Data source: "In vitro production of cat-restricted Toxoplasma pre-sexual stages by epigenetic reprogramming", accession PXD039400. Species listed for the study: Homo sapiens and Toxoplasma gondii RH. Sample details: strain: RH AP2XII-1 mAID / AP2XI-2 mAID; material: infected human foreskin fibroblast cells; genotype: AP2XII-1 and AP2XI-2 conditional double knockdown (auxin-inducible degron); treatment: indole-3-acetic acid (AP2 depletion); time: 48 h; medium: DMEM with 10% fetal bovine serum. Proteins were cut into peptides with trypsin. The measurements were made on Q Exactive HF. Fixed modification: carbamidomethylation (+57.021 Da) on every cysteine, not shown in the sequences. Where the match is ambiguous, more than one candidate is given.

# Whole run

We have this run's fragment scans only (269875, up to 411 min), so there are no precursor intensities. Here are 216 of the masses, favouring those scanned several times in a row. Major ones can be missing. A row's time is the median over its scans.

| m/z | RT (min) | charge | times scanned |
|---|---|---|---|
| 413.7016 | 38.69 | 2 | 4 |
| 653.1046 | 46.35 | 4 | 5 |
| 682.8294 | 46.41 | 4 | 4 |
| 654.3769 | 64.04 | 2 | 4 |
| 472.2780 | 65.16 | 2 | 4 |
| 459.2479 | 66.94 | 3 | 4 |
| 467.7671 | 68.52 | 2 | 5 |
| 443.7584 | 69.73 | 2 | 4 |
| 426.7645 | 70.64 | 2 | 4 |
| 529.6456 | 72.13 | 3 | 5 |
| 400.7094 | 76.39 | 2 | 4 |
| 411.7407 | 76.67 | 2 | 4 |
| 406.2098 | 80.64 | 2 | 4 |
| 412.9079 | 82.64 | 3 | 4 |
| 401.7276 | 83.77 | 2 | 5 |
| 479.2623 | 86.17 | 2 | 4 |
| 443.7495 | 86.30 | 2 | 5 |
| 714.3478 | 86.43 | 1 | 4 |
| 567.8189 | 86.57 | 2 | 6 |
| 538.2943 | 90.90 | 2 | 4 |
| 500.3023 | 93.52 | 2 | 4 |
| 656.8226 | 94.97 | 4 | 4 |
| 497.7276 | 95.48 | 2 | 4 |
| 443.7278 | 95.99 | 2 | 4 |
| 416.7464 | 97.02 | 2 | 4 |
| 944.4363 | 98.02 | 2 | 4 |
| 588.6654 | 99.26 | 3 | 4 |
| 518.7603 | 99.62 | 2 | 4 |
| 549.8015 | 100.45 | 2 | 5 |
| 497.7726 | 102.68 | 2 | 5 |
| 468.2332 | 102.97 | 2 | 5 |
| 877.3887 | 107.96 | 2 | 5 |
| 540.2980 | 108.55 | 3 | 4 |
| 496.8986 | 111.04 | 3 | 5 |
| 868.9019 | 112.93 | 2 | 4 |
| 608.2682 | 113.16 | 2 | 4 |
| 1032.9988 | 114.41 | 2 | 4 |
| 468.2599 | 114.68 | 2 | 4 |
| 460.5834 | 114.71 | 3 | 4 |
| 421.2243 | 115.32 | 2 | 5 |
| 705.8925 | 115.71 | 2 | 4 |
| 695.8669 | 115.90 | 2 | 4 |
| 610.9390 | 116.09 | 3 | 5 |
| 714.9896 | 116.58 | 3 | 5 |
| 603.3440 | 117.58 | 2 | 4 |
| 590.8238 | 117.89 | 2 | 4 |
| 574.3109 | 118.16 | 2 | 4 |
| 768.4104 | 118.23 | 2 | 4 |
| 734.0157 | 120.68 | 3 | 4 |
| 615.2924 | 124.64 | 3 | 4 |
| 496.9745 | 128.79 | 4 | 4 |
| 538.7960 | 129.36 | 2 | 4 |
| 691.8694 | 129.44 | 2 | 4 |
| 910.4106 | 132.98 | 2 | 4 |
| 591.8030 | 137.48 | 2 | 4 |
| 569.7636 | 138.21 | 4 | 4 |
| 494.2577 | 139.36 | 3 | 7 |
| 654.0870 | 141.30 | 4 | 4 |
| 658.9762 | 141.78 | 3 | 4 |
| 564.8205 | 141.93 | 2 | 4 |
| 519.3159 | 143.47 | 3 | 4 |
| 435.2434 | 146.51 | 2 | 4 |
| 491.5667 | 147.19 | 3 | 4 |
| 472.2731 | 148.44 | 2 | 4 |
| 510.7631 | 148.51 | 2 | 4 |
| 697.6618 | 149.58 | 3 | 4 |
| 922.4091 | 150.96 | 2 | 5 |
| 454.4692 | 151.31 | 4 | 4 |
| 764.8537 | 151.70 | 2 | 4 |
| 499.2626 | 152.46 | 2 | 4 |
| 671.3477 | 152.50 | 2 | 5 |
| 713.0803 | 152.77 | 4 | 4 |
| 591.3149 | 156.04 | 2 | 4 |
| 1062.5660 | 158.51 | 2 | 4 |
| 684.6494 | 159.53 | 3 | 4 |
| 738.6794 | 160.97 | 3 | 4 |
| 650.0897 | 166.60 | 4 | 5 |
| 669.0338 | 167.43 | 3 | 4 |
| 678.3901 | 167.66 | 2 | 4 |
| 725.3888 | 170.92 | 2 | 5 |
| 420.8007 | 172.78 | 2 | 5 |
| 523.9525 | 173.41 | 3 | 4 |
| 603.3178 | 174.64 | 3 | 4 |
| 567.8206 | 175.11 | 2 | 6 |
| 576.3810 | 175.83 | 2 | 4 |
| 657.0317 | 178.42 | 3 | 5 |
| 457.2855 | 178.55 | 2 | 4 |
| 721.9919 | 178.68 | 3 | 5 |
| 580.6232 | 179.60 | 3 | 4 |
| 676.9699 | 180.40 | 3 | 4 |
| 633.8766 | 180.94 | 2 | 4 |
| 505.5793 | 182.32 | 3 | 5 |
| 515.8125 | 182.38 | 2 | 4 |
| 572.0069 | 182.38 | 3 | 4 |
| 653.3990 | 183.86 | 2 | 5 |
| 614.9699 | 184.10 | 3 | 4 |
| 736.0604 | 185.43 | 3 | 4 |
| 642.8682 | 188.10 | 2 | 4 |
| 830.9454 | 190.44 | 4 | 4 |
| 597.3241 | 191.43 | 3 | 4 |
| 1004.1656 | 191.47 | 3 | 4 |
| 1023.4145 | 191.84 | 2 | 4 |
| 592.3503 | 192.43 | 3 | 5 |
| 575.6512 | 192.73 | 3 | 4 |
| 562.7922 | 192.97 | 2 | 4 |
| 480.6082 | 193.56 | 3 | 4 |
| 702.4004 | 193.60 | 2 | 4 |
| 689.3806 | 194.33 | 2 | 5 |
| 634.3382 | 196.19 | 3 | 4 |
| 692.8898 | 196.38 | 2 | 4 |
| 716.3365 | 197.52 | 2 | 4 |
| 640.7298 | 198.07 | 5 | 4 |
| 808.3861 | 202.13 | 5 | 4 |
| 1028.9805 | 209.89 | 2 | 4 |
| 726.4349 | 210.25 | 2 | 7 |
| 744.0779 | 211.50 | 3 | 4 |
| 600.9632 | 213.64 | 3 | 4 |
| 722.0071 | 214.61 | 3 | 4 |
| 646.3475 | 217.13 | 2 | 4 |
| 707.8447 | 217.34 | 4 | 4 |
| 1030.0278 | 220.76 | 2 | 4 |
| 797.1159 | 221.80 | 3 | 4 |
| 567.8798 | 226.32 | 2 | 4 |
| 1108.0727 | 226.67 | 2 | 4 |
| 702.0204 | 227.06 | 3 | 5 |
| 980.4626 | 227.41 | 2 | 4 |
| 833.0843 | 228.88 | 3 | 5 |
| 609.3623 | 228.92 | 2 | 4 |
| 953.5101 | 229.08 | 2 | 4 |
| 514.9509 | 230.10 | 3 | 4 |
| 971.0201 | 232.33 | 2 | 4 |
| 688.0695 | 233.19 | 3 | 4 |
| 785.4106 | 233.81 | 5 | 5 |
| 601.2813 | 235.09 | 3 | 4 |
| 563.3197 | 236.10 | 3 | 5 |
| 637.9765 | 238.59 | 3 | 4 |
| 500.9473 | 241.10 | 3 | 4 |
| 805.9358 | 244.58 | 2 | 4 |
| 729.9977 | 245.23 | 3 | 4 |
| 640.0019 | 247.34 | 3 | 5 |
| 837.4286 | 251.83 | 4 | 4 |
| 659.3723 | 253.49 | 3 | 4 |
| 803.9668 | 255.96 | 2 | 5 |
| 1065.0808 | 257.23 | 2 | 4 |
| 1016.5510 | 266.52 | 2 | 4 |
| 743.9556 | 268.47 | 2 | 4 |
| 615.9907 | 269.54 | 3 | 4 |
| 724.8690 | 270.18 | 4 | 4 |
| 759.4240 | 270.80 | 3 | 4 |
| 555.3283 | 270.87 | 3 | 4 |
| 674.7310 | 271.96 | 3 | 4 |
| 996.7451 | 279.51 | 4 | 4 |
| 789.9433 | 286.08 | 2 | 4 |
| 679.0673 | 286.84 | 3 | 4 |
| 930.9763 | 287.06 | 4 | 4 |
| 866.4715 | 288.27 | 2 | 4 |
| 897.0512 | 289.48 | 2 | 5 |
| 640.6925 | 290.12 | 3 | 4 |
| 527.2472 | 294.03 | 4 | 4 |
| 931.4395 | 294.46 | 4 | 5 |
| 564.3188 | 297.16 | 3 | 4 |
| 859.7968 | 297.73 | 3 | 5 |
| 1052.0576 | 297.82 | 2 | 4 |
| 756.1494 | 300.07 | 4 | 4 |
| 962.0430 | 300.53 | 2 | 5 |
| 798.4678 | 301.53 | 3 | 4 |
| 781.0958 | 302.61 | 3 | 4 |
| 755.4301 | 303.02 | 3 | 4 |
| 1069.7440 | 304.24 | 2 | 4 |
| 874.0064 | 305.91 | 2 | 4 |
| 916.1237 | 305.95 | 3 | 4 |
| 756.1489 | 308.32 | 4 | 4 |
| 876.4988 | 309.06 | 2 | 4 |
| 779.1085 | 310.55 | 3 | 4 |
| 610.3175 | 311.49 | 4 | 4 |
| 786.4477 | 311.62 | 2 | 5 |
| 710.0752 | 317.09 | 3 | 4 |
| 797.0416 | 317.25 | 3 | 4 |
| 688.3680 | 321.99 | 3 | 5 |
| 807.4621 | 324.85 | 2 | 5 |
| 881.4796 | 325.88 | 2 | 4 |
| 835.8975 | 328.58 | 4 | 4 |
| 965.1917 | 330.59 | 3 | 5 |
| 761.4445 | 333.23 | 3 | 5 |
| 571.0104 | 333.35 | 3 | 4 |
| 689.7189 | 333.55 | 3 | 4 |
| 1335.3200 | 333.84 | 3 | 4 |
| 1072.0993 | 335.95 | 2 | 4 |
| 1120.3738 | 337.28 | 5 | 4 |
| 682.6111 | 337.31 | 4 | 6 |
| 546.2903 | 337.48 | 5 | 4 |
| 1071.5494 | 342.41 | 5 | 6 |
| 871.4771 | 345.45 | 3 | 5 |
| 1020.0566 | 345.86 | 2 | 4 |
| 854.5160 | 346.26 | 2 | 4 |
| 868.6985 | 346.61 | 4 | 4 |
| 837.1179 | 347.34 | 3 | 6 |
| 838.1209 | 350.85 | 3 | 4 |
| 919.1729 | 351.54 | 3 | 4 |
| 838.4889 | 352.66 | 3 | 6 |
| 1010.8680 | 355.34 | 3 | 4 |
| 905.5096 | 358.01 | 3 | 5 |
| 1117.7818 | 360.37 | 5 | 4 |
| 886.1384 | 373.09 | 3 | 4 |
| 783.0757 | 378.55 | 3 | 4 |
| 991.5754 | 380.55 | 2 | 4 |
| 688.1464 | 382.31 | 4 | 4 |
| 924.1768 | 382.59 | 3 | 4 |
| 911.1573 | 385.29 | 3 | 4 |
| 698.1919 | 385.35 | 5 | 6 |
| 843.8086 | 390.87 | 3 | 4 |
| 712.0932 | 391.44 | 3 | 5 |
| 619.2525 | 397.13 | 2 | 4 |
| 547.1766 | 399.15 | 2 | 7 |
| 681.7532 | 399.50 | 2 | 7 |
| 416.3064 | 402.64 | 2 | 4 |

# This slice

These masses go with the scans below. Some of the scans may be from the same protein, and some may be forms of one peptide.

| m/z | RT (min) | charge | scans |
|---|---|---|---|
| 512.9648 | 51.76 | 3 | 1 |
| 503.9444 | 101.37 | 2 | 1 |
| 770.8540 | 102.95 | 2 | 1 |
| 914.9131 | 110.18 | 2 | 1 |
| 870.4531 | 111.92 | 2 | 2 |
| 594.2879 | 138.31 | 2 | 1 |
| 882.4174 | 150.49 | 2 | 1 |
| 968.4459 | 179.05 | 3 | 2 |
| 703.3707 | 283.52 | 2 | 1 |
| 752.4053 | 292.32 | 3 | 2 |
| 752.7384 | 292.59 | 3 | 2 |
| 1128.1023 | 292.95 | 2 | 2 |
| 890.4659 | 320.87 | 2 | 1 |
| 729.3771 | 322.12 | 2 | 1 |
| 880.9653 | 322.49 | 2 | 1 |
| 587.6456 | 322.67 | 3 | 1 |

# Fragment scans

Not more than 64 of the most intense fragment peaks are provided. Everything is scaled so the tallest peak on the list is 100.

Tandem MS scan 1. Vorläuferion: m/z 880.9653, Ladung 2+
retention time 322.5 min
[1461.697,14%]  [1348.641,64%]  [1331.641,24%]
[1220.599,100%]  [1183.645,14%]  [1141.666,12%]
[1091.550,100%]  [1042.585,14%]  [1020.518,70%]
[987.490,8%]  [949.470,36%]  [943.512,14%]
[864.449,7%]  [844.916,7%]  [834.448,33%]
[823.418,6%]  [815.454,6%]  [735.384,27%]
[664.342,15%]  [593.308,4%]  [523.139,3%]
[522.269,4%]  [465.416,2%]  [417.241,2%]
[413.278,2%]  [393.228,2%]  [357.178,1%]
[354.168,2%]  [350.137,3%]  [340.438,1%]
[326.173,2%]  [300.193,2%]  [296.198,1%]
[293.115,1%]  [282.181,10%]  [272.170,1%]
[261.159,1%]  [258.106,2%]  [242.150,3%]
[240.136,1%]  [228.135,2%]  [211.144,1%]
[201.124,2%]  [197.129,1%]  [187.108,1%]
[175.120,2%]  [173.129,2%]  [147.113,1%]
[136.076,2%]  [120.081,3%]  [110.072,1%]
Peaks accounted for: 120.08 = imm F | 173.13 = a2 | 175.12 = y1 | 187.11 = internal SV | 201.12 = b2 | 242.15 = internal LQ | 282.18 = b3-H2O | 300.19 = b3 | 357.18 = internal AADV | 393.23 = y3 | 413.28 = b4 | 522.27 = y4 | 593.31 = y5 | 664.34 = y6 | 735.38 = y7 | 834.45 = y8 | 949.47 = y9 | 1020.52 = y10 | 1091.55 = y11 | 1220.60 = y12 | 1331.64 = y13-NH3 | 1348.64 = y13
Plausible peptides:
1. LSVLQEAADVAAAEFAR (99%)

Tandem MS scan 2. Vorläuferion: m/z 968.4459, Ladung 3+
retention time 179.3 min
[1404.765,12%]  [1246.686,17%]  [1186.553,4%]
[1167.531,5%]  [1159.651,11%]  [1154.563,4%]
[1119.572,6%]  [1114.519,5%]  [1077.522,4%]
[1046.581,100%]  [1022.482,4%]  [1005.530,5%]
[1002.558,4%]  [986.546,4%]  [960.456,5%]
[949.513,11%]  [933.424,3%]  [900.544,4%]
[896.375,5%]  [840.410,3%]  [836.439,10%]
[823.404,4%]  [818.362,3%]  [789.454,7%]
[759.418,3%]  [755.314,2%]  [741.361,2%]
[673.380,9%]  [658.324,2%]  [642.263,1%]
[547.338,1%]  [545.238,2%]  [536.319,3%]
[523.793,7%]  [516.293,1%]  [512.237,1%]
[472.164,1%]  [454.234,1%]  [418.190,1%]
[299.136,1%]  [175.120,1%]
Peaks accounted for: 175.12 = y1 | 299.14 = b3-H2O | 418.19 = b4 | 523.79 = y8²⁺ | 536.32 = y4 | 673.38 = y5 | 836.44 = y6 | 949.51 = y7 | 1046.58 = y8 | 1159.65 = y9 | 1246.69 = y10 | 1404.77 = y12
Plausible peptides:
1. STQTDGSGQCTDSSSSASLPLYHFITR (90%)

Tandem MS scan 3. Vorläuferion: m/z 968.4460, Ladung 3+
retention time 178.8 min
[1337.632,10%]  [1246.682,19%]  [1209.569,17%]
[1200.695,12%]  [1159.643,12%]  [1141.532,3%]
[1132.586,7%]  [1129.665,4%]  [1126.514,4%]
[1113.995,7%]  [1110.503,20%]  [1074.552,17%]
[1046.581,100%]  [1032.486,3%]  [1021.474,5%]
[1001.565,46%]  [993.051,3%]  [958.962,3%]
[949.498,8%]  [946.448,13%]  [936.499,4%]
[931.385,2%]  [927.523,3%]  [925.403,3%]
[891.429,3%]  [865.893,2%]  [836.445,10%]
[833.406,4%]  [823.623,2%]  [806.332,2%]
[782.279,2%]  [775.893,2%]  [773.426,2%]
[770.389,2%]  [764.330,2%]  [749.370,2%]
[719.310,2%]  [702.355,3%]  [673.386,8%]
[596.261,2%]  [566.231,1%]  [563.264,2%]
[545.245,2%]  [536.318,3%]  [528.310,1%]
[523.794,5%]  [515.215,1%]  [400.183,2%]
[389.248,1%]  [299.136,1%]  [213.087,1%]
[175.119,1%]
The same precursor as scan 2. Recurring here: that scan's y1, y4, y5, y6, y8, y8²⁺, y9 and y10.
Peaks accounted for: 175.12 = y1 | 299.14 = b3-H2O | 389.25 = y3 | 400.18 = b4-H2O | 515.22 = b5-H2O | 523.79 = y8²⁺ | 536.32 = y4 | 673.39 = y5 | 836.45 = y6 | 1021.47 = y18²⁺ | 1046.58 = y8 | 1159.64 = y9 | 1246.68 = y10
Plausible peptides:
1. STQTDGSGQCTDSSSSASLPLYHFITR (90%)

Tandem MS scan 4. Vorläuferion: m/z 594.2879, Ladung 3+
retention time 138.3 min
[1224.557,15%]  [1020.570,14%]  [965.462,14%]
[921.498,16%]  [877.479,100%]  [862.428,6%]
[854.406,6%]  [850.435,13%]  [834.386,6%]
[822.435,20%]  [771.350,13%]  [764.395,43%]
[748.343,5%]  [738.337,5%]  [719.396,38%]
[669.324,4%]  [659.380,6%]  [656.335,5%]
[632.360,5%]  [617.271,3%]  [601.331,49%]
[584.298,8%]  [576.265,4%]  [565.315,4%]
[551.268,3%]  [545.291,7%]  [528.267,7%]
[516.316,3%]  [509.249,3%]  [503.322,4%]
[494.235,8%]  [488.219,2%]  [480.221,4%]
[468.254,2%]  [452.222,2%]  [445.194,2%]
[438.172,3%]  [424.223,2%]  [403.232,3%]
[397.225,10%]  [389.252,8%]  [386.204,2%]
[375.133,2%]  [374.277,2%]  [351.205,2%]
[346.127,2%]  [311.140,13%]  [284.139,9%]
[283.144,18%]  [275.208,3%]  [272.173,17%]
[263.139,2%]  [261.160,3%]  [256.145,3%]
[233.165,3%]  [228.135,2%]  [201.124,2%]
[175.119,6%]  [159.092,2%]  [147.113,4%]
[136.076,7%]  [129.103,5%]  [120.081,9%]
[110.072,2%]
Peaks accounted for: 129.10 = y1-H2O | 147.11 = y1 | 159.09 = imm W | 228.14 = a3 | 275.21 = y2 | 374.28 = y3 | 503.32 = y4 | 632.36 = y5 | 669.32 = y11²⁺ | 719.40 = y6 | 850.44 = y7 | 854.41 = y14²⁺ | 965.46 = y8 | 1224.56 = y10
Plausible peptides:
1. ASPWIMQDMSEEVKK isolated at M+2 (99%)

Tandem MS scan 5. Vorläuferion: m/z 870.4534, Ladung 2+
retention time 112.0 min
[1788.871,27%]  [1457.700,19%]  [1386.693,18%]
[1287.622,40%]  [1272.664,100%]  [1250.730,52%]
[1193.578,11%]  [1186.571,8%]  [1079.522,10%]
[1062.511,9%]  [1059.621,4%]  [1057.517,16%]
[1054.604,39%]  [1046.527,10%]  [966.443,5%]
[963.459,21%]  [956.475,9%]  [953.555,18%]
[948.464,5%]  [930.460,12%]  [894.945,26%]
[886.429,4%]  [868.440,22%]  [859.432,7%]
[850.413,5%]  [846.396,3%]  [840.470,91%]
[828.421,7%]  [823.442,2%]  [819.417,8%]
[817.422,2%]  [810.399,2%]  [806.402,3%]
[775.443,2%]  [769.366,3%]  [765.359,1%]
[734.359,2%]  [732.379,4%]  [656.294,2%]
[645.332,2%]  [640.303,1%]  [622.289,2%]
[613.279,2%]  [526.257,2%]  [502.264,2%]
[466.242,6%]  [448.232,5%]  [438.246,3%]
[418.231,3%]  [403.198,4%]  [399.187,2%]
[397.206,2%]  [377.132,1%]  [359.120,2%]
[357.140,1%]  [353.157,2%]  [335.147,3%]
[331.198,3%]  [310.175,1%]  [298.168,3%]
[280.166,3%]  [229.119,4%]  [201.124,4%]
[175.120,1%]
Peaks accounted for: 175.12 = y1 | 357.14 = b4-H2O | 377.13 = internal SSSD | 399.19 = internal SDPV | 823.44 = y8-NH3 | 840.47 = y8 | 953.56 = y9 | 1054.60 = y10 | 1250.73 = y12
Plausible peptides:
1. [Acetyl]-ASSSDPVTLPANAAQLR (90%)
Probably co-isolated: HGGTIPIVPTAEFQDR, charge 2, m/z 869.45; its peaks: 353.16 = b4 | 466.24 = b5 | 765.36 = y6 | 775.44 = b8 | 963.46 = y8 | 1272.66 = y11

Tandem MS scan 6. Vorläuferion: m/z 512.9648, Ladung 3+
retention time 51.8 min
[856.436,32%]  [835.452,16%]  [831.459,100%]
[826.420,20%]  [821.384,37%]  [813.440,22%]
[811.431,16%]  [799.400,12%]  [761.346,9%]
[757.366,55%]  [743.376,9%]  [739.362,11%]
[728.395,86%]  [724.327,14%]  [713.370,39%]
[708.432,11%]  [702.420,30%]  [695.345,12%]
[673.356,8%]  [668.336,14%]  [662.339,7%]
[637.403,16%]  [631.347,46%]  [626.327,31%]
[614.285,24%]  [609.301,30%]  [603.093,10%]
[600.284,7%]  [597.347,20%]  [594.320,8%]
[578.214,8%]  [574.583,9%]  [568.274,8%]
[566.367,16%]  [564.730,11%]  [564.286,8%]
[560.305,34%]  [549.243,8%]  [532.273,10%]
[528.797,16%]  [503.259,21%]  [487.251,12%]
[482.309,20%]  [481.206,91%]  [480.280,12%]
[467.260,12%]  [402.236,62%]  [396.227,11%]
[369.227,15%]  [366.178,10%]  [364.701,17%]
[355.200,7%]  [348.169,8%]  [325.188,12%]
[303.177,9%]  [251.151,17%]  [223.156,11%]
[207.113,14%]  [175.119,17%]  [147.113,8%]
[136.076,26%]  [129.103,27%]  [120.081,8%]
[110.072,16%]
Peaks accounted for: 129.10 = y1-H2O | 147.11 = y1 | 325.19 = internal PVQ | 364.70 = y8²⁺ | 396.23 = internal PVQA | 402.24 = y4 | 467.26 = internal PVQAA | 560.31 = y6 | 566.37 = b5 | 631.35 = y7 | 637.40 = b6 | 728.40 = y8 | 811.43 = y9-H2O
Plausible peptides:
1. KLPVQAATPASAPGTK (99%)

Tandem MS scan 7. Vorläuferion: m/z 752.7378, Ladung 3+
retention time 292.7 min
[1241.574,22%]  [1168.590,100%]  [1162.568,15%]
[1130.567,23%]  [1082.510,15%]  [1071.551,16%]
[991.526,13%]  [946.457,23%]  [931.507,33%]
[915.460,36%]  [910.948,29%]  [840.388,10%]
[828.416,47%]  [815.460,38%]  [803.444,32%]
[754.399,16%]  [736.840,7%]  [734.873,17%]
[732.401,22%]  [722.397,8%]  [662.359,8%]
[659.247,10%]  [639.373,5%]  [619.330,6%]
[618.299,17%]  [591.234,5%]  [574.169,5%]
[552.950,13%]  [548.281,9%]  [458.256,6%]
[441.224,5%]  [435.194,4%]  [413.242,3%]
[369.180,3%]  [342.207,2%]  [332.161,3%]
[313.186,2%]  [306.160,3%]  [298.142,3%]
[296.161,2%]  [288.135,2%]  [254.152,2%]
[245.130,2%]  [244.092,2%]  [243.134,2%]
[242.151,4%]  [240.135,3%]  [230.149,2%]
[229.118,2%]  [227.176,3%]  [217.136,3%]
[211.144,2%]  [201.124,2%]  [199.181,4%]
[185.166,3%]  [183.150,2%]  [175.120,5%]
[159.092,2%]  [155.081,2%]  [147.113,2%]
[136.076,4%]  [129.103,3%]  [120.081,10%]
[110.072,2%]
Peaks accounted for: 120.08 = imm F | 159.09 = imm W | 175.12 = y1 | 199.18 = a2 | 227.18 = b2 | 254.15 = internal PGV | 342.21 = internal LVE | 413.24 = internal LVEA | 441.22 = y3-NH3 | 458.26 = y3 | 828.42 = y6 | 915.46 = y7 | 1071.55 = y9 | 1168.59 = y10
Plausible peptides:
1. ILVEAIEFATPGVSPLCPWR isolated at M+1 (85%)

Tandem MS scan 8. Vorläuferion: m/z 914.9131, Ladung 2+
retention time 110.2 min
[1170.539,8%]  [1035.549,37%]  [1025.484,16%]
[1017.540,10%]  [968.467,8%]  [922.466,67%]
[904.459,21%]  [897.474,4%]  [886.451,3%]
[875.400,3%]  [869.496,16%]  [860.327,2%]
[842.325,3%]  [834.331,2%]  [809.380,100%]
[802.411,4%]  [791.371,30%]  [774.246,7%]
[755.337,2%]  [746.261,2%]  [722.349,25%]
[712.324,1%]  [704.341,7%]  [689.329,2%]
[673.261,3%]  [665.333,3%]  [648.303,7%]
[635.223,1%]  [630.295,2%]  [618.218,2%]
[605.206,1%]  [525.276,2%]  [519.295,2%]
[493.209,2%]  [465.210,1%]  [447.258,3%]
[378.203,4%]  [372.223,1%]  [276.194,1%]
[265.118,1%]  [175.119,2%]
Peaks accounted for: nothing assigned
Plausible peptides: none found

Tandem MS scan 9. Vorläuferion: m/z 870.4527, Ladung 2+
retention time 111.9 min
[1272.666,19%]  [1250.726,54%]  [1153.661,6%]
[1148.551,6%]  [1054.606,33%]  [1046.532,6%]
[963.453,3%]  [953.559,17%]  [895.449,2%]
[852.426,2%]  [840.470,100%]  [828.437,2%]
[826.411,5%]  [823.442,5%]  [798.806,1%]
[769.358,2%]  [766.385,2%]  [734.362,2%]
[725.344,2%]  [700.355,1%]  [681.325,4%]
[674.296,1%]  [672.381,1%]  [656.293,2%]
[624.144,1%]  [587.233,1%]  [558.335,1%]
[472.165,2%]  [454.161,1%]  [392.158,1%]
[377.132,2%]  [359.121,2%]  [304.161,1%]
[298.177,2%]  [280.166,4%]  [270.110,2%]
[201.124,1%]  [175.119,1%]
The same precursor as scan 5 and at about the same time. Shared peaks include scan 5's y1, y8, y9, y10 and y12.
Peaks accounted for: 175.12 = y1 | 201.12 = internal VT | 270.11 = b3-H2O | 280.17 = internal PVT-H2O | 298.18 = internal PVT | 377.13 = internal SSSD | 472.17 = b5-H2O | 558.34 = y5 | 587.23 = b6 | 672.38 = y6 | 823.44 = y8-NH3 | 840.47 = y8 | 953.56 = y9 | 1054.61 = y10 | 1250.73 = y12
Plausible peptides:
1. [Acetyl]-ASSSDPVTLPANAAQLR (99%)

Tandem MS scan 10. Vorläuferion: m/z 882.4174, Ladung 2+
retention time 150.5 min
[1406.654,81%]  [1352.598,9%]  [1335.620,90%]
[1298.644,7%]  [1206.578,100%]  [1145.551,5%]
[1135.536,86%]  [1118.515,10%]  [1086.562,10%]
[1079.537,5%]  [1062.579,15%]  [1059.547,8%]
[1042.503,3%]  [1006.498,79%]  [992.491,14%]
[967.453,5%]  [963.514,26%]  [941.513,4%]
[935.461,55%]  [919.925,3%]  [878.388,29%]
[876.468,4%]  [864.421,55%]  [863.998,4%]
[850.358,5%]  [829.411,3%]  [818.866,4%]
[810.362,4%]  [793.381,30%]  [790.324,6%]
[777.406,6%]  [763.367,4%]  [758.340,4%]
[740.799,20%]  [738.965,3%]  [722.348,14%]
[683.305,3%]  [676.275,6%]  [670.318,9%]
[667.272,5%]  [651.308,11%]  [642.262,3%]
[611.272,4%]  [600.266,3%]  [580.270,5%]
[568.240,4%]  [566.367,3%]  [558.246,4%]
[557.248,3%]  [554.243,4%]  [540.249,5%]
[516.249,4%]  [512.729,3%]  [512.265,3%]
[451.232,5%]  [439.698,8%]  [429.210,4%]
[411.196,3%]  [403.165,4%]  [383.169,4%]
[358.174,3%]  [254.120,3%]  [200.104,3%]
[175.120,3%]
Peaks accounted for: 175.12 = y1 | 200.10 = internal AQ | 358.17 = b4 | 411.20 = b5-H2O | 429.21 = b5 | 451.23 = y3 | 540.25 = b6-H2O | 558.25 = b6 | 580.27 = y4 | 611.27 = b7-H2O | 651.31 = y5 | 722.35 = y6 | 758.34 = b8 | 793.38 = y7 | 864.42 = y8 | 935.46 = y9 | 1006.50 = y10 | 1118.52 = y11-NH3 | 1135.54 = y11 | 1206.58 = y12 | 1335.62 = y13 | 1406.65 = y14
Plausible peptides:
1. SAAQAEAEAAAAAAEFER (99%)
Probably co-isolated: HVQFHNDPCSEEVVSVTEITWK, charge 3, m/z 881.09; its peaks: 512.27 = b4 | 763.37 = b6 | 878.39 = b7 | 963.51 = y8 | 1062.58 = y9

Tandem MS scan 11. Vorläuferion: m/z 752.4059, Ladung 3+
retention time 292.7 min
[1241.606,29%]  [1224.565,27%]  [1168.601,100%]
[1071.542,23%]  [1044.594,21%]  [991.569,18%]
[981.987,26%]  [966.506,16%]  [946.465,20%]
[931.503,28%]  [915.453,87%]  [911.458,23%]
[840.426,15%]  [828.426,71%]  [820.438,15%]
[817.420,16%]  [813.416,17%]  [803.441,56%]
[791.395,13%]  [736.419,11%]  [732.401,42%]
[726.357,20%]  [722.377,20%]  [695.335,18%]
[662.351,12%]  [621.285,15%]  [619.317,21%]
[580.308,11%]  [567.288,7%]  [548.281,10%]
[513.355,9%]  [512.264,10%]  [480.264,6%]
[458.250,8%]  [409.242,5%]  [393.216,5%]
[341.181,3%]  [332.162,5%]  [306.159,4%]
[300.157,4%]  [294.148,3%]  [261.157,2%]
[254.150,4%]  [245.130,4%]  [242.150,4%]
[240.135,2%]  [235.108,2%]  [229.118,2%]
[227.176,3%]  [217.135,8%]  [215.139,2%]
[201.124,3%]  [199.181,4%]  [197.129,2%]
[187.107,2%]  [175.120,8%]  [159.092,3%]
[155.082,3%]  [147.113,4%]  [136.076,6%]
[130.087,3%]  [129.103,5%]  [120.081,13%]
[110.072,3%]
Peaks accounted for: 120.08 = imm F | 159.09 = imm W | 175.12 = y1 | 199.18 = a2 | 227.18 = b2 | 254.15 = internal PGV | 300.16 = internal VEA | 341.18 = internal PGVS | 458.25 = y3 | 828.43 = y6 | 915.45 = y7 | 1071.54 = y9 | 1168.60 = y10
Plausible peptides:
1. ILVEAIEFATPGVSPLCPWR (90%)

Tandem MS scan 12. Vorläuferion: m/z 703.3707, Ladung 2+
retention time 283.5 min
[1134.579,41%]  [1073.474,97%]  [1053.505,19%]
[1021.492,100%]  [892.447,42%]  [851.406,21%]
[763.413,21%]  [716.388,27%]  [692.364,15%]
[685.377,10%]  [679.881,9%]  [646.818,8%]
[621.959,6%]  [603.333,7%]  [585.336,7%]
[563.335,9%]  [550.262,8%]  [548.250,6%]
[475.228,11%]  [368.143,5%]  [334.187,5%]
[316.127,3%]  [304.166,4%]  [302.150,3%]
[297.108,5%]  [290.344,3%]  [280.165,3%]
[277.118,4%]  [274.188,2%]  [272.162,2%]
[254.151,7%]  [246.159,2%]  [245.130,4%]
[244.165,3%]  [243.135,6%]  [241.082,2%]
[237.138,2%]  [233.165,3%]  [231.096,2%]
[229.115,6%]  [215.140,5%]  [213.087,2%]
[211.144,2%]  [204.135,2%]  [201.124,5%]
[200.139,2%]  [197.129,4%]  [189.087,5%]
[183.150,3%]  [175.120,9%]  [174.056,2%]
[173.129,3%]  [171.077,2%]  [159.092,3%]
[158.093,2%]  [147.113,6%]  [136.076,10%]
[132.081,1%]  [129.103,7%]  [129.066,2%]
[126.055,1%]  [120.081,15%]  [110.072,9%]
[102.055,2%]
Peaks accounted for: 102.06 = imm E | 120.08 = imm F | 158.09 = y1-NH3 | 173.13 = internal SL-CO | 175.12 = y1 | 201.12 = internal SL | 215.14 = internal LE-CO | 243.14 = internal LE | 244.17 = a3 | 246.16 = y2 | 254.15 = b3-H2O | 272.16 = b3 | 563.34 = y5 | 692.36 = y6 | 763.41 = y7 | 892.45 = y8 | 1021.49 = y9 | 1134.58 = y10
Plausible peptides:
1. ASLLEEAEAFVAR (99%)

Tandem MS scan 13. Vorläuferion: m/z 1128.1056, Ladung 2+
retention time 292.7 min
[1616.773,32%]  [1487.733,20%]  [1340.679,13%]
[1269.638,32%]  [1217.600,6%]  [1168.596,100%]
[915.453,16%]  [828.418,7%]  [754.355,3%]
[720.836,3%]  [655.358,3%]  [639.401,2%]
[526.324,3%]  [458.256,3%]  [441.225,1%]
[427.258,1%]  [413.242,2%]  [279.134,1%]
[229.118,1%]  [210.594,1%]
The same neutral mass as scan 11, at another charge and at about the same time. Shared peaks include scan 11's y3, y6, y7 and y10.
Peaks accounted for: 229.12 = internal VE | 413.24 = internal LVEA | 441.23 = y3-NH3 | 458.26 = y3 | 526.32 = b5 | 639.40 = b6 | 828.42 = y6 | 915.45 = y7 | 1168.60 = y10 | 1269.64 = y11 | 1340.68 = y12 | 1487.73 = y13 | 1616.77 = y14
Plausible peptides:
1. ILVEAIEFATPGVSPLCPWR (90%)

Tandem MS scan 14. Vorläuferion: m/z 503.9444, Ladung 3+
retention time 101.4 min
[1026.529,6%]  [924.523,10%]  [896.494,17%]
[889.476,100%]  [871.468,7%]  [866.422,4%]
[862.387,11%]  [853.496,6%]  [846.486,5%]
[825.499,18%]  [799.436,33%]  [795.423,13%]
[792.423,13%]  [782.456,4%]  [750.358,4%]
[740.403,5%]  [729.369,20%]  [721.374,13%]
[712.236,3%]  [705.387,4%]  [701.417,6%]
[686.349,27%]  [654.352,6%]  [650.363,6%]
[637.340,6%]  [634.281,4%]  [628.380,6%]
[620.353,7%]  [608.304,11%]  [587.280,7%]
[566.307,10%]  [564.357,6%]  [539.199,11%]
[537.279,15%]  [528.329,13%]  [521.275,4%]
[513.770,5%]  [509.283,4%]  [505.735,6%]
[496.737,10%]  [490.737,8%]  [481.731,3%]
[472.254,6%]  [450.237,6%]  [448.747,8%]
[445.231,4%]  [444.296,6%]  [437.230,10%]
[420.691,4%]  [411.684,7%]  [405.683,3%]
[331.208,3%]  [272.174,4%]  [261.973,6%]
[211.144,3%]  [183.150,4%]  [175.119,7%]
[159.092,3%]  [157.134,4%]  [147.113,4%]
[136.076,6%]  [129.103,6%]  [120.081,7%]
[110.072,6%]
Peaks accounted for: 110.07 = imm H | 157.13 = a2 | 159.09 = imm W | 175.12 = y1 | 437.23 = internal WIH | 450.24 = y4 | 513.77 = y10²⁺ | 521.28 = y5 | 608.30 = y6 | 654.35 = y12-H2O²⁺ | 721.37 = y7 | 792.42 = y8 | 871.47 = y9-H2O | 889.48 = y9 | 1026.53 = y10
Plausible peptides:
1. ALWIHPALSASSTR (99%)

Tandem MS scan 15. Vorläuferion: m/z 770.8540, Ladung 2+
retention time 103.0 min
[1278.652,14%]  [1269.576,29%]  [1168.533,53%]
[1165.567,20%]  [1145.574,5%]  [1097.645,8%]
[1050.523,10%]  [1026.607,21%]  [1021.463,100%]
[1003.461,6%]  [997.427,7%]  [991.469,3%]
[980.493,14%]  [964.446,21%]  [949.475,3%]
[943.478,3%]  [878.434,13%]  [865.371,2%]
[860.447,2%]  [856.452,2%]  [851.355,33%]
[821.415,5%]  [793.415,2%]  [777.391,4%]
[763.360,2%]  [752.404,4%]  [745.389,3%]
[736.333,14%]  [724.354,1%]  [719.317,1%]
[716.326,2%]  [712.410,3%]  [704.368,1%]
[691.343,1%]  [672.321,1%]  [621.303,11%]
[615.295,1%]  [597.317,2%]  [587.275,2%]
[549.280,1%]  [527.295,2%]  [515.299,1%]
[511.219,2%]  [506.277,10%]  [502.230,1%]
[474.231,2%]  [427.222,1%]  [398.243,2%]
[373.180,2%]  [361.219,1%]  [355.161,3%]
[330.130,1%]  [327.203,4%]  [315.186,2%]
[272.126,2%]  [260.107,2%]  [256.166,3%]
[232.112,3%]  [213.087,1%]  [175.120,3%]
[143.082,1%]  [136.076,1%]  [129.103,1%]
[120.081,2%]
Peaks accounted for: 120.08 = imm F | 143.08 = b2 | 175.12 = y1 | 272.13 = b3 | 355.16 = b4-H2O | 502.23 = b5-H2O | 506.28 = y4 | 621.30 = y5 | 736.33 = y6 | 851.36 = y7 | 964.45 = y8 | 1003.46 = y9-H2O | 1021.46 = y9 | 1168.53 = y10 | 1269.58 = y11
Plausible peptides:
1. AAETFGLDDDTVMR (99%)

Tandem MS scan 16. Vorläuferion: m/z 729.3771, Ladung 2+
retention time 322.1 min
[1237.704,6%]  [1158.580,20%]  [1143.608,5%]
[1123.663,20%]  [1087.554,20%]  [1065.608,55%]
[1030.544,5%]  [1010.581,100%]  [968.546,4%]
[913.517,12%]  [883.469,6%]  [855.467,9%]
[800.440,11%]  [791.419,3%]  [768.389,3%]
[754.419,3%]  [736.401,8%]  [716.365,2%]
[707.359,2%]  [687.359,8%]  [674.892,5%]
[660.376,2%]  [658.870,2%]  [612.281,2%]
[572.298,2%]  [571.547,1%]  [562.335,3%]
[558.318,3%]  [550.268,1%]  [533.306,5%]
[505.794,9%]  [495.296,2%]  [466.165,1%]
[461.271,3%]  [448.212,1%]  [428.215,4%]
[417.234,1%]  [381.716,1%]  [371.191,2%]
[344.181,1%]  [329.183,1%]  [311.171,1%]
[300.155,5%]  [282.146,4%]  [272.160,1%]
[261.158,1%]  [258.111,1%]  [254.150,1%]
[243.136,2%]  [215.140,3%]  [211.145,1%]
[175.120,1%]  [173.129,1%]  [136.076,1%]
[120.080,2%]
Peaks accounted for: 120.08 = imm F | 261.16 = y2 | 272.16 = a3 | 282.15 = b3-H2O | 300.16 = b3 | 311.17 = internal QSL-H2O | 329.18 = internal QSL | 371.19 = b4 | 428.22 = b5 | 461.27 = y4 | 572.30 = y5-NH3 | 736.40 = y6 | 883.47 = y7 | 1030.54 = y8 | 1087.55 = y9 | 1158.58 = y10
Plausible peptides:
1. [Acetyl]-ASVAGFFFQSLNK (99%)

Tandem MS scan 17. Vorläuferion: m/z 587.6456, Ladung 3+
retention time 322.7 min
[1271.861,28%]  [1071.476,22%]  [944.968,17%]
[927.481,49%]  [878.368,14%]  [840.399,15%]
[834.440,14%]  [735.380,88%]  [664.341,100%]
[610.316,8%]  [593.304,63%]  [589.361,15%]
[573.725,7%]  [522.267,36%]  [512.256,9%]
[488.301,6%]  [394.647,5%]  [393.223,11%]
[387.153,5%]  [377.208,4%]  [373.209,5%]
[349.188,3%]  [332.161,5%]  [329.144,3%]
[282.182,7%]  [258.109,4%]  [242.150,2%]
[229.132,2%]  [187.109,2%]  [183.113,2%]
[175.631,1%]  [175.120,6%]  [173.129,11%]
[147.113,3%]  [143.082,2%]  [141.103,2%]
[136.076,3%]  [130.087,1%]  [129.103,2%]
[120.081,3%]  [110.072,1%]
Same neutral mass as scan 1, in a different charge state and at about the same time. The peaks in common include that scan's y1, y3, y4, y5, y6, y7 and y8.
Peaks accounted for: 120.08 = imm F | 143.08 = internal AA | 173.13 = a2 | 175.12 = y1 | 183.11 = b2-H2O | 187.11 = internal SV | 229.13 = y2-NH3 | 242.15 = internal LQ | 258.11 = internal QE | 282.18 = b3-H2O | 329.14 = internal QEA | 387.15 = internal EAAD | 393.22 = y3 | 522.27 = y4 | 593.30 = y5 | 664.34 = y6 | 735.38 = y7 | 834.44 = y8 | 927.48 = b9
Plausible peptides:
1. LSVLQEAADVAAAEFAR (90%)

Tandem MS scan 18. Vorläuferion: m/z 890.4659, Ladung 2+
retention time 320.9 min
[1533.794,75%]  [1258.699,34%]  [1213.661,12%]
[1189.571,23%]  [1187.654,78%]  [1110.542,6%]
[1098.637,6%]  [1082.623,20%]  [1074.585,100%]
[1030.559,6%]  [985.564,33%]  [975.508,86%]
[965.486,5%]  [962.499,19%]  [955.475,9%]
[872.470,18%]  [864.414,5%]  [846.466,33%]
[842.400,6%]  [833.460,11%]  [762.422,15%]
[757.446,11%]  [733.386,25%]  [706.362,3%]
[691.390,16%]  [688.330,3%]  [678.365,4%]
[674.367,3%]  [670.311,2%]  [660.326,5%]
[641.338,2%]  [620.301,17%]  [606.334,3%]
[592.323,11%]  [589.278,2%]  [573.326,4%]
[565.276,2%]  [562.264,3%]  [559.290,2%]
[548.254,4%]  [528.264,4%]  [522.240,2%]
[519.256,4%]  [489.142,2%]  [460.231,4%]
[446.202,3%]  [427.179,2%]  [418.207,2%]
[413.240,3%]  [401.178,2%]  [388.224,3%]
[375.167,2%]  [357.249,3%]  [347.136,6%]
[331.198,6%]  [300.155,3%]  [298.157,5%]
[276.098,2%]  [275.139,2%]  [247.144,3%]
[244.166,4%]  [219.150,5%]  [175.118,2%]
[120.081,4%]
Peaks accounted for: 120.08 = imm F | 175.12 = y1 | 219.15 = a2 | 247.14 = b2 | 276.10 = internal GW[Dioxidation] | 347.14 = internal GW[Dioxidation]A | 375.17 = internal VGW[Dioxidation] | 401.18 = y3-NH3 | 413.24 = internal ALVE | 418.21 = y3 | 446.20 = internal VGW[Dioxidation]A | 519.26 = y4 | 522.24 = b4 | 620.30 = y5 | 678.37 = a6 | 706.36 = b6 | 733.39 = y6 | 846.47 = y7 | 975.51 = y8 | 1074.59 = y9 | 1187.65 = y10 | 1258.70 = y11 | 1533.79 = y13
Plausible peptides:
1. FVGW[Dioxidation]ALVELLTTNER (90%)

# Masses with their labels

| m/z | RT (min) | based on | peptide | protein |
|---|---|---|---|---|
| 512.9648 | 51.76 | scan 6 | KLPVQAATPASAPGTK | Erythrocyte membrane pfemp3, related protein (A0A125YWC7) |
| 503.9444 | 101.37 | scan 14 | ALWIHPALSASSTR | Erythrocyte membrane pfemp3, related protein (A0A125YWC7) |
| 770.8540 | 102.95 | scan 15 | AAETFGLDDDTVMR | Erythrocyte membrane pfemp3, related protein (A0A125YWC7) |
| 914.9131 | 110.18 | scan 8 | not assigned | - |
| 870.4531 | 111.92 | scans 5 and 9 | [Acetyl]-ASSSDPVTLPANAAQLR | Erythrocyte membrane pfemp3, related protein (A0A125YWC7) |
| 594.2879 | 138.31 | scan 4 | ASPWIMQDMSEEVKK isolated at M+2 | Erythrocyte membrane pfemp3, related protein (A0A125YWC7) |
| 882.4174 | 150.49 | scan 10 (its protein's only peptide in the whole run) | SAAQAEAEAAAAAAEFER | DnaJ domain-containing protein (A0A125YKL8) (rests on one peptide) |
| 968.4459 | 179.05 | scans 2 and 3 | STQTDGSGQCTDSSSSASLPLYHFITR | Erythrocyte membrane pfemp3, related protein (A0A125YWC7) |
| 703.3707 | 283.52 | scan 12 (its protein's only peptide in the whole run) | ASLLEEAEAFVAR | Uncharacterized protein (B9QMG2) (rests on one peptide) |
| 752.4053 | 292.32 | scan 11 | ILVEAIEFATPGVSPLCPWR | Erythrocyte membrane pfemp3, related protein (A0A125YWC7) |
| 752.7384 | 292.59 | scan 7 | ILVEAIEFATPGVSPLCPWR isolated at M+1 | Erythrocyte membrane pfemp3, related protein (A0A125YWC7) |
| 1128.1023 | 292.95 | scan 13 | ILVEAIEFATPGVSPLCPWR | Erythrocyte membrane pfemp3, related protein (A0A125YWC7) |
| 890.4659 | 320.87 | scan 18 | FVGW[Dioxidation]ALVELLTTNER | Erythrocyte membrane pfemp3, related protein (A0A125YWC7) |
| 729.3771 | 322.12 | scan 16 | [Acetyl]-ASVAGFFFQSLNK | Uncharacterized protein (V5B196) |
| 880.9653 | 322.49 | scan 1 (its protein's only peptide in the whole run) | LSVLQEAADVAAAEFAR | DnaJ domain-containing protein (B9Q6D3) (rests on one peptide) |
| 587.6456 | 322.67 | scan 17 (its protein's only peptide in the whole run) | LSVLQEAADVAAAEFAR | DnaJ domain-containing protein (B9Q6D3) (rests on one peptide) |

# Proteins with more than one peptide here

- Scans 2, 3, 4, 5, 6, 7, 9, 11, 13, 14, 15 and 18: 8 peptides of Erythrocyte membrane pfemp3, related protein (TGVEG_268580, A0A125YWC7, Toxoplasma gondii). These scans cover residues 2-18, 40-55, 70-96, 126-140, 180-194, 198-211, 221-240 and 409-422 of its 476 residues.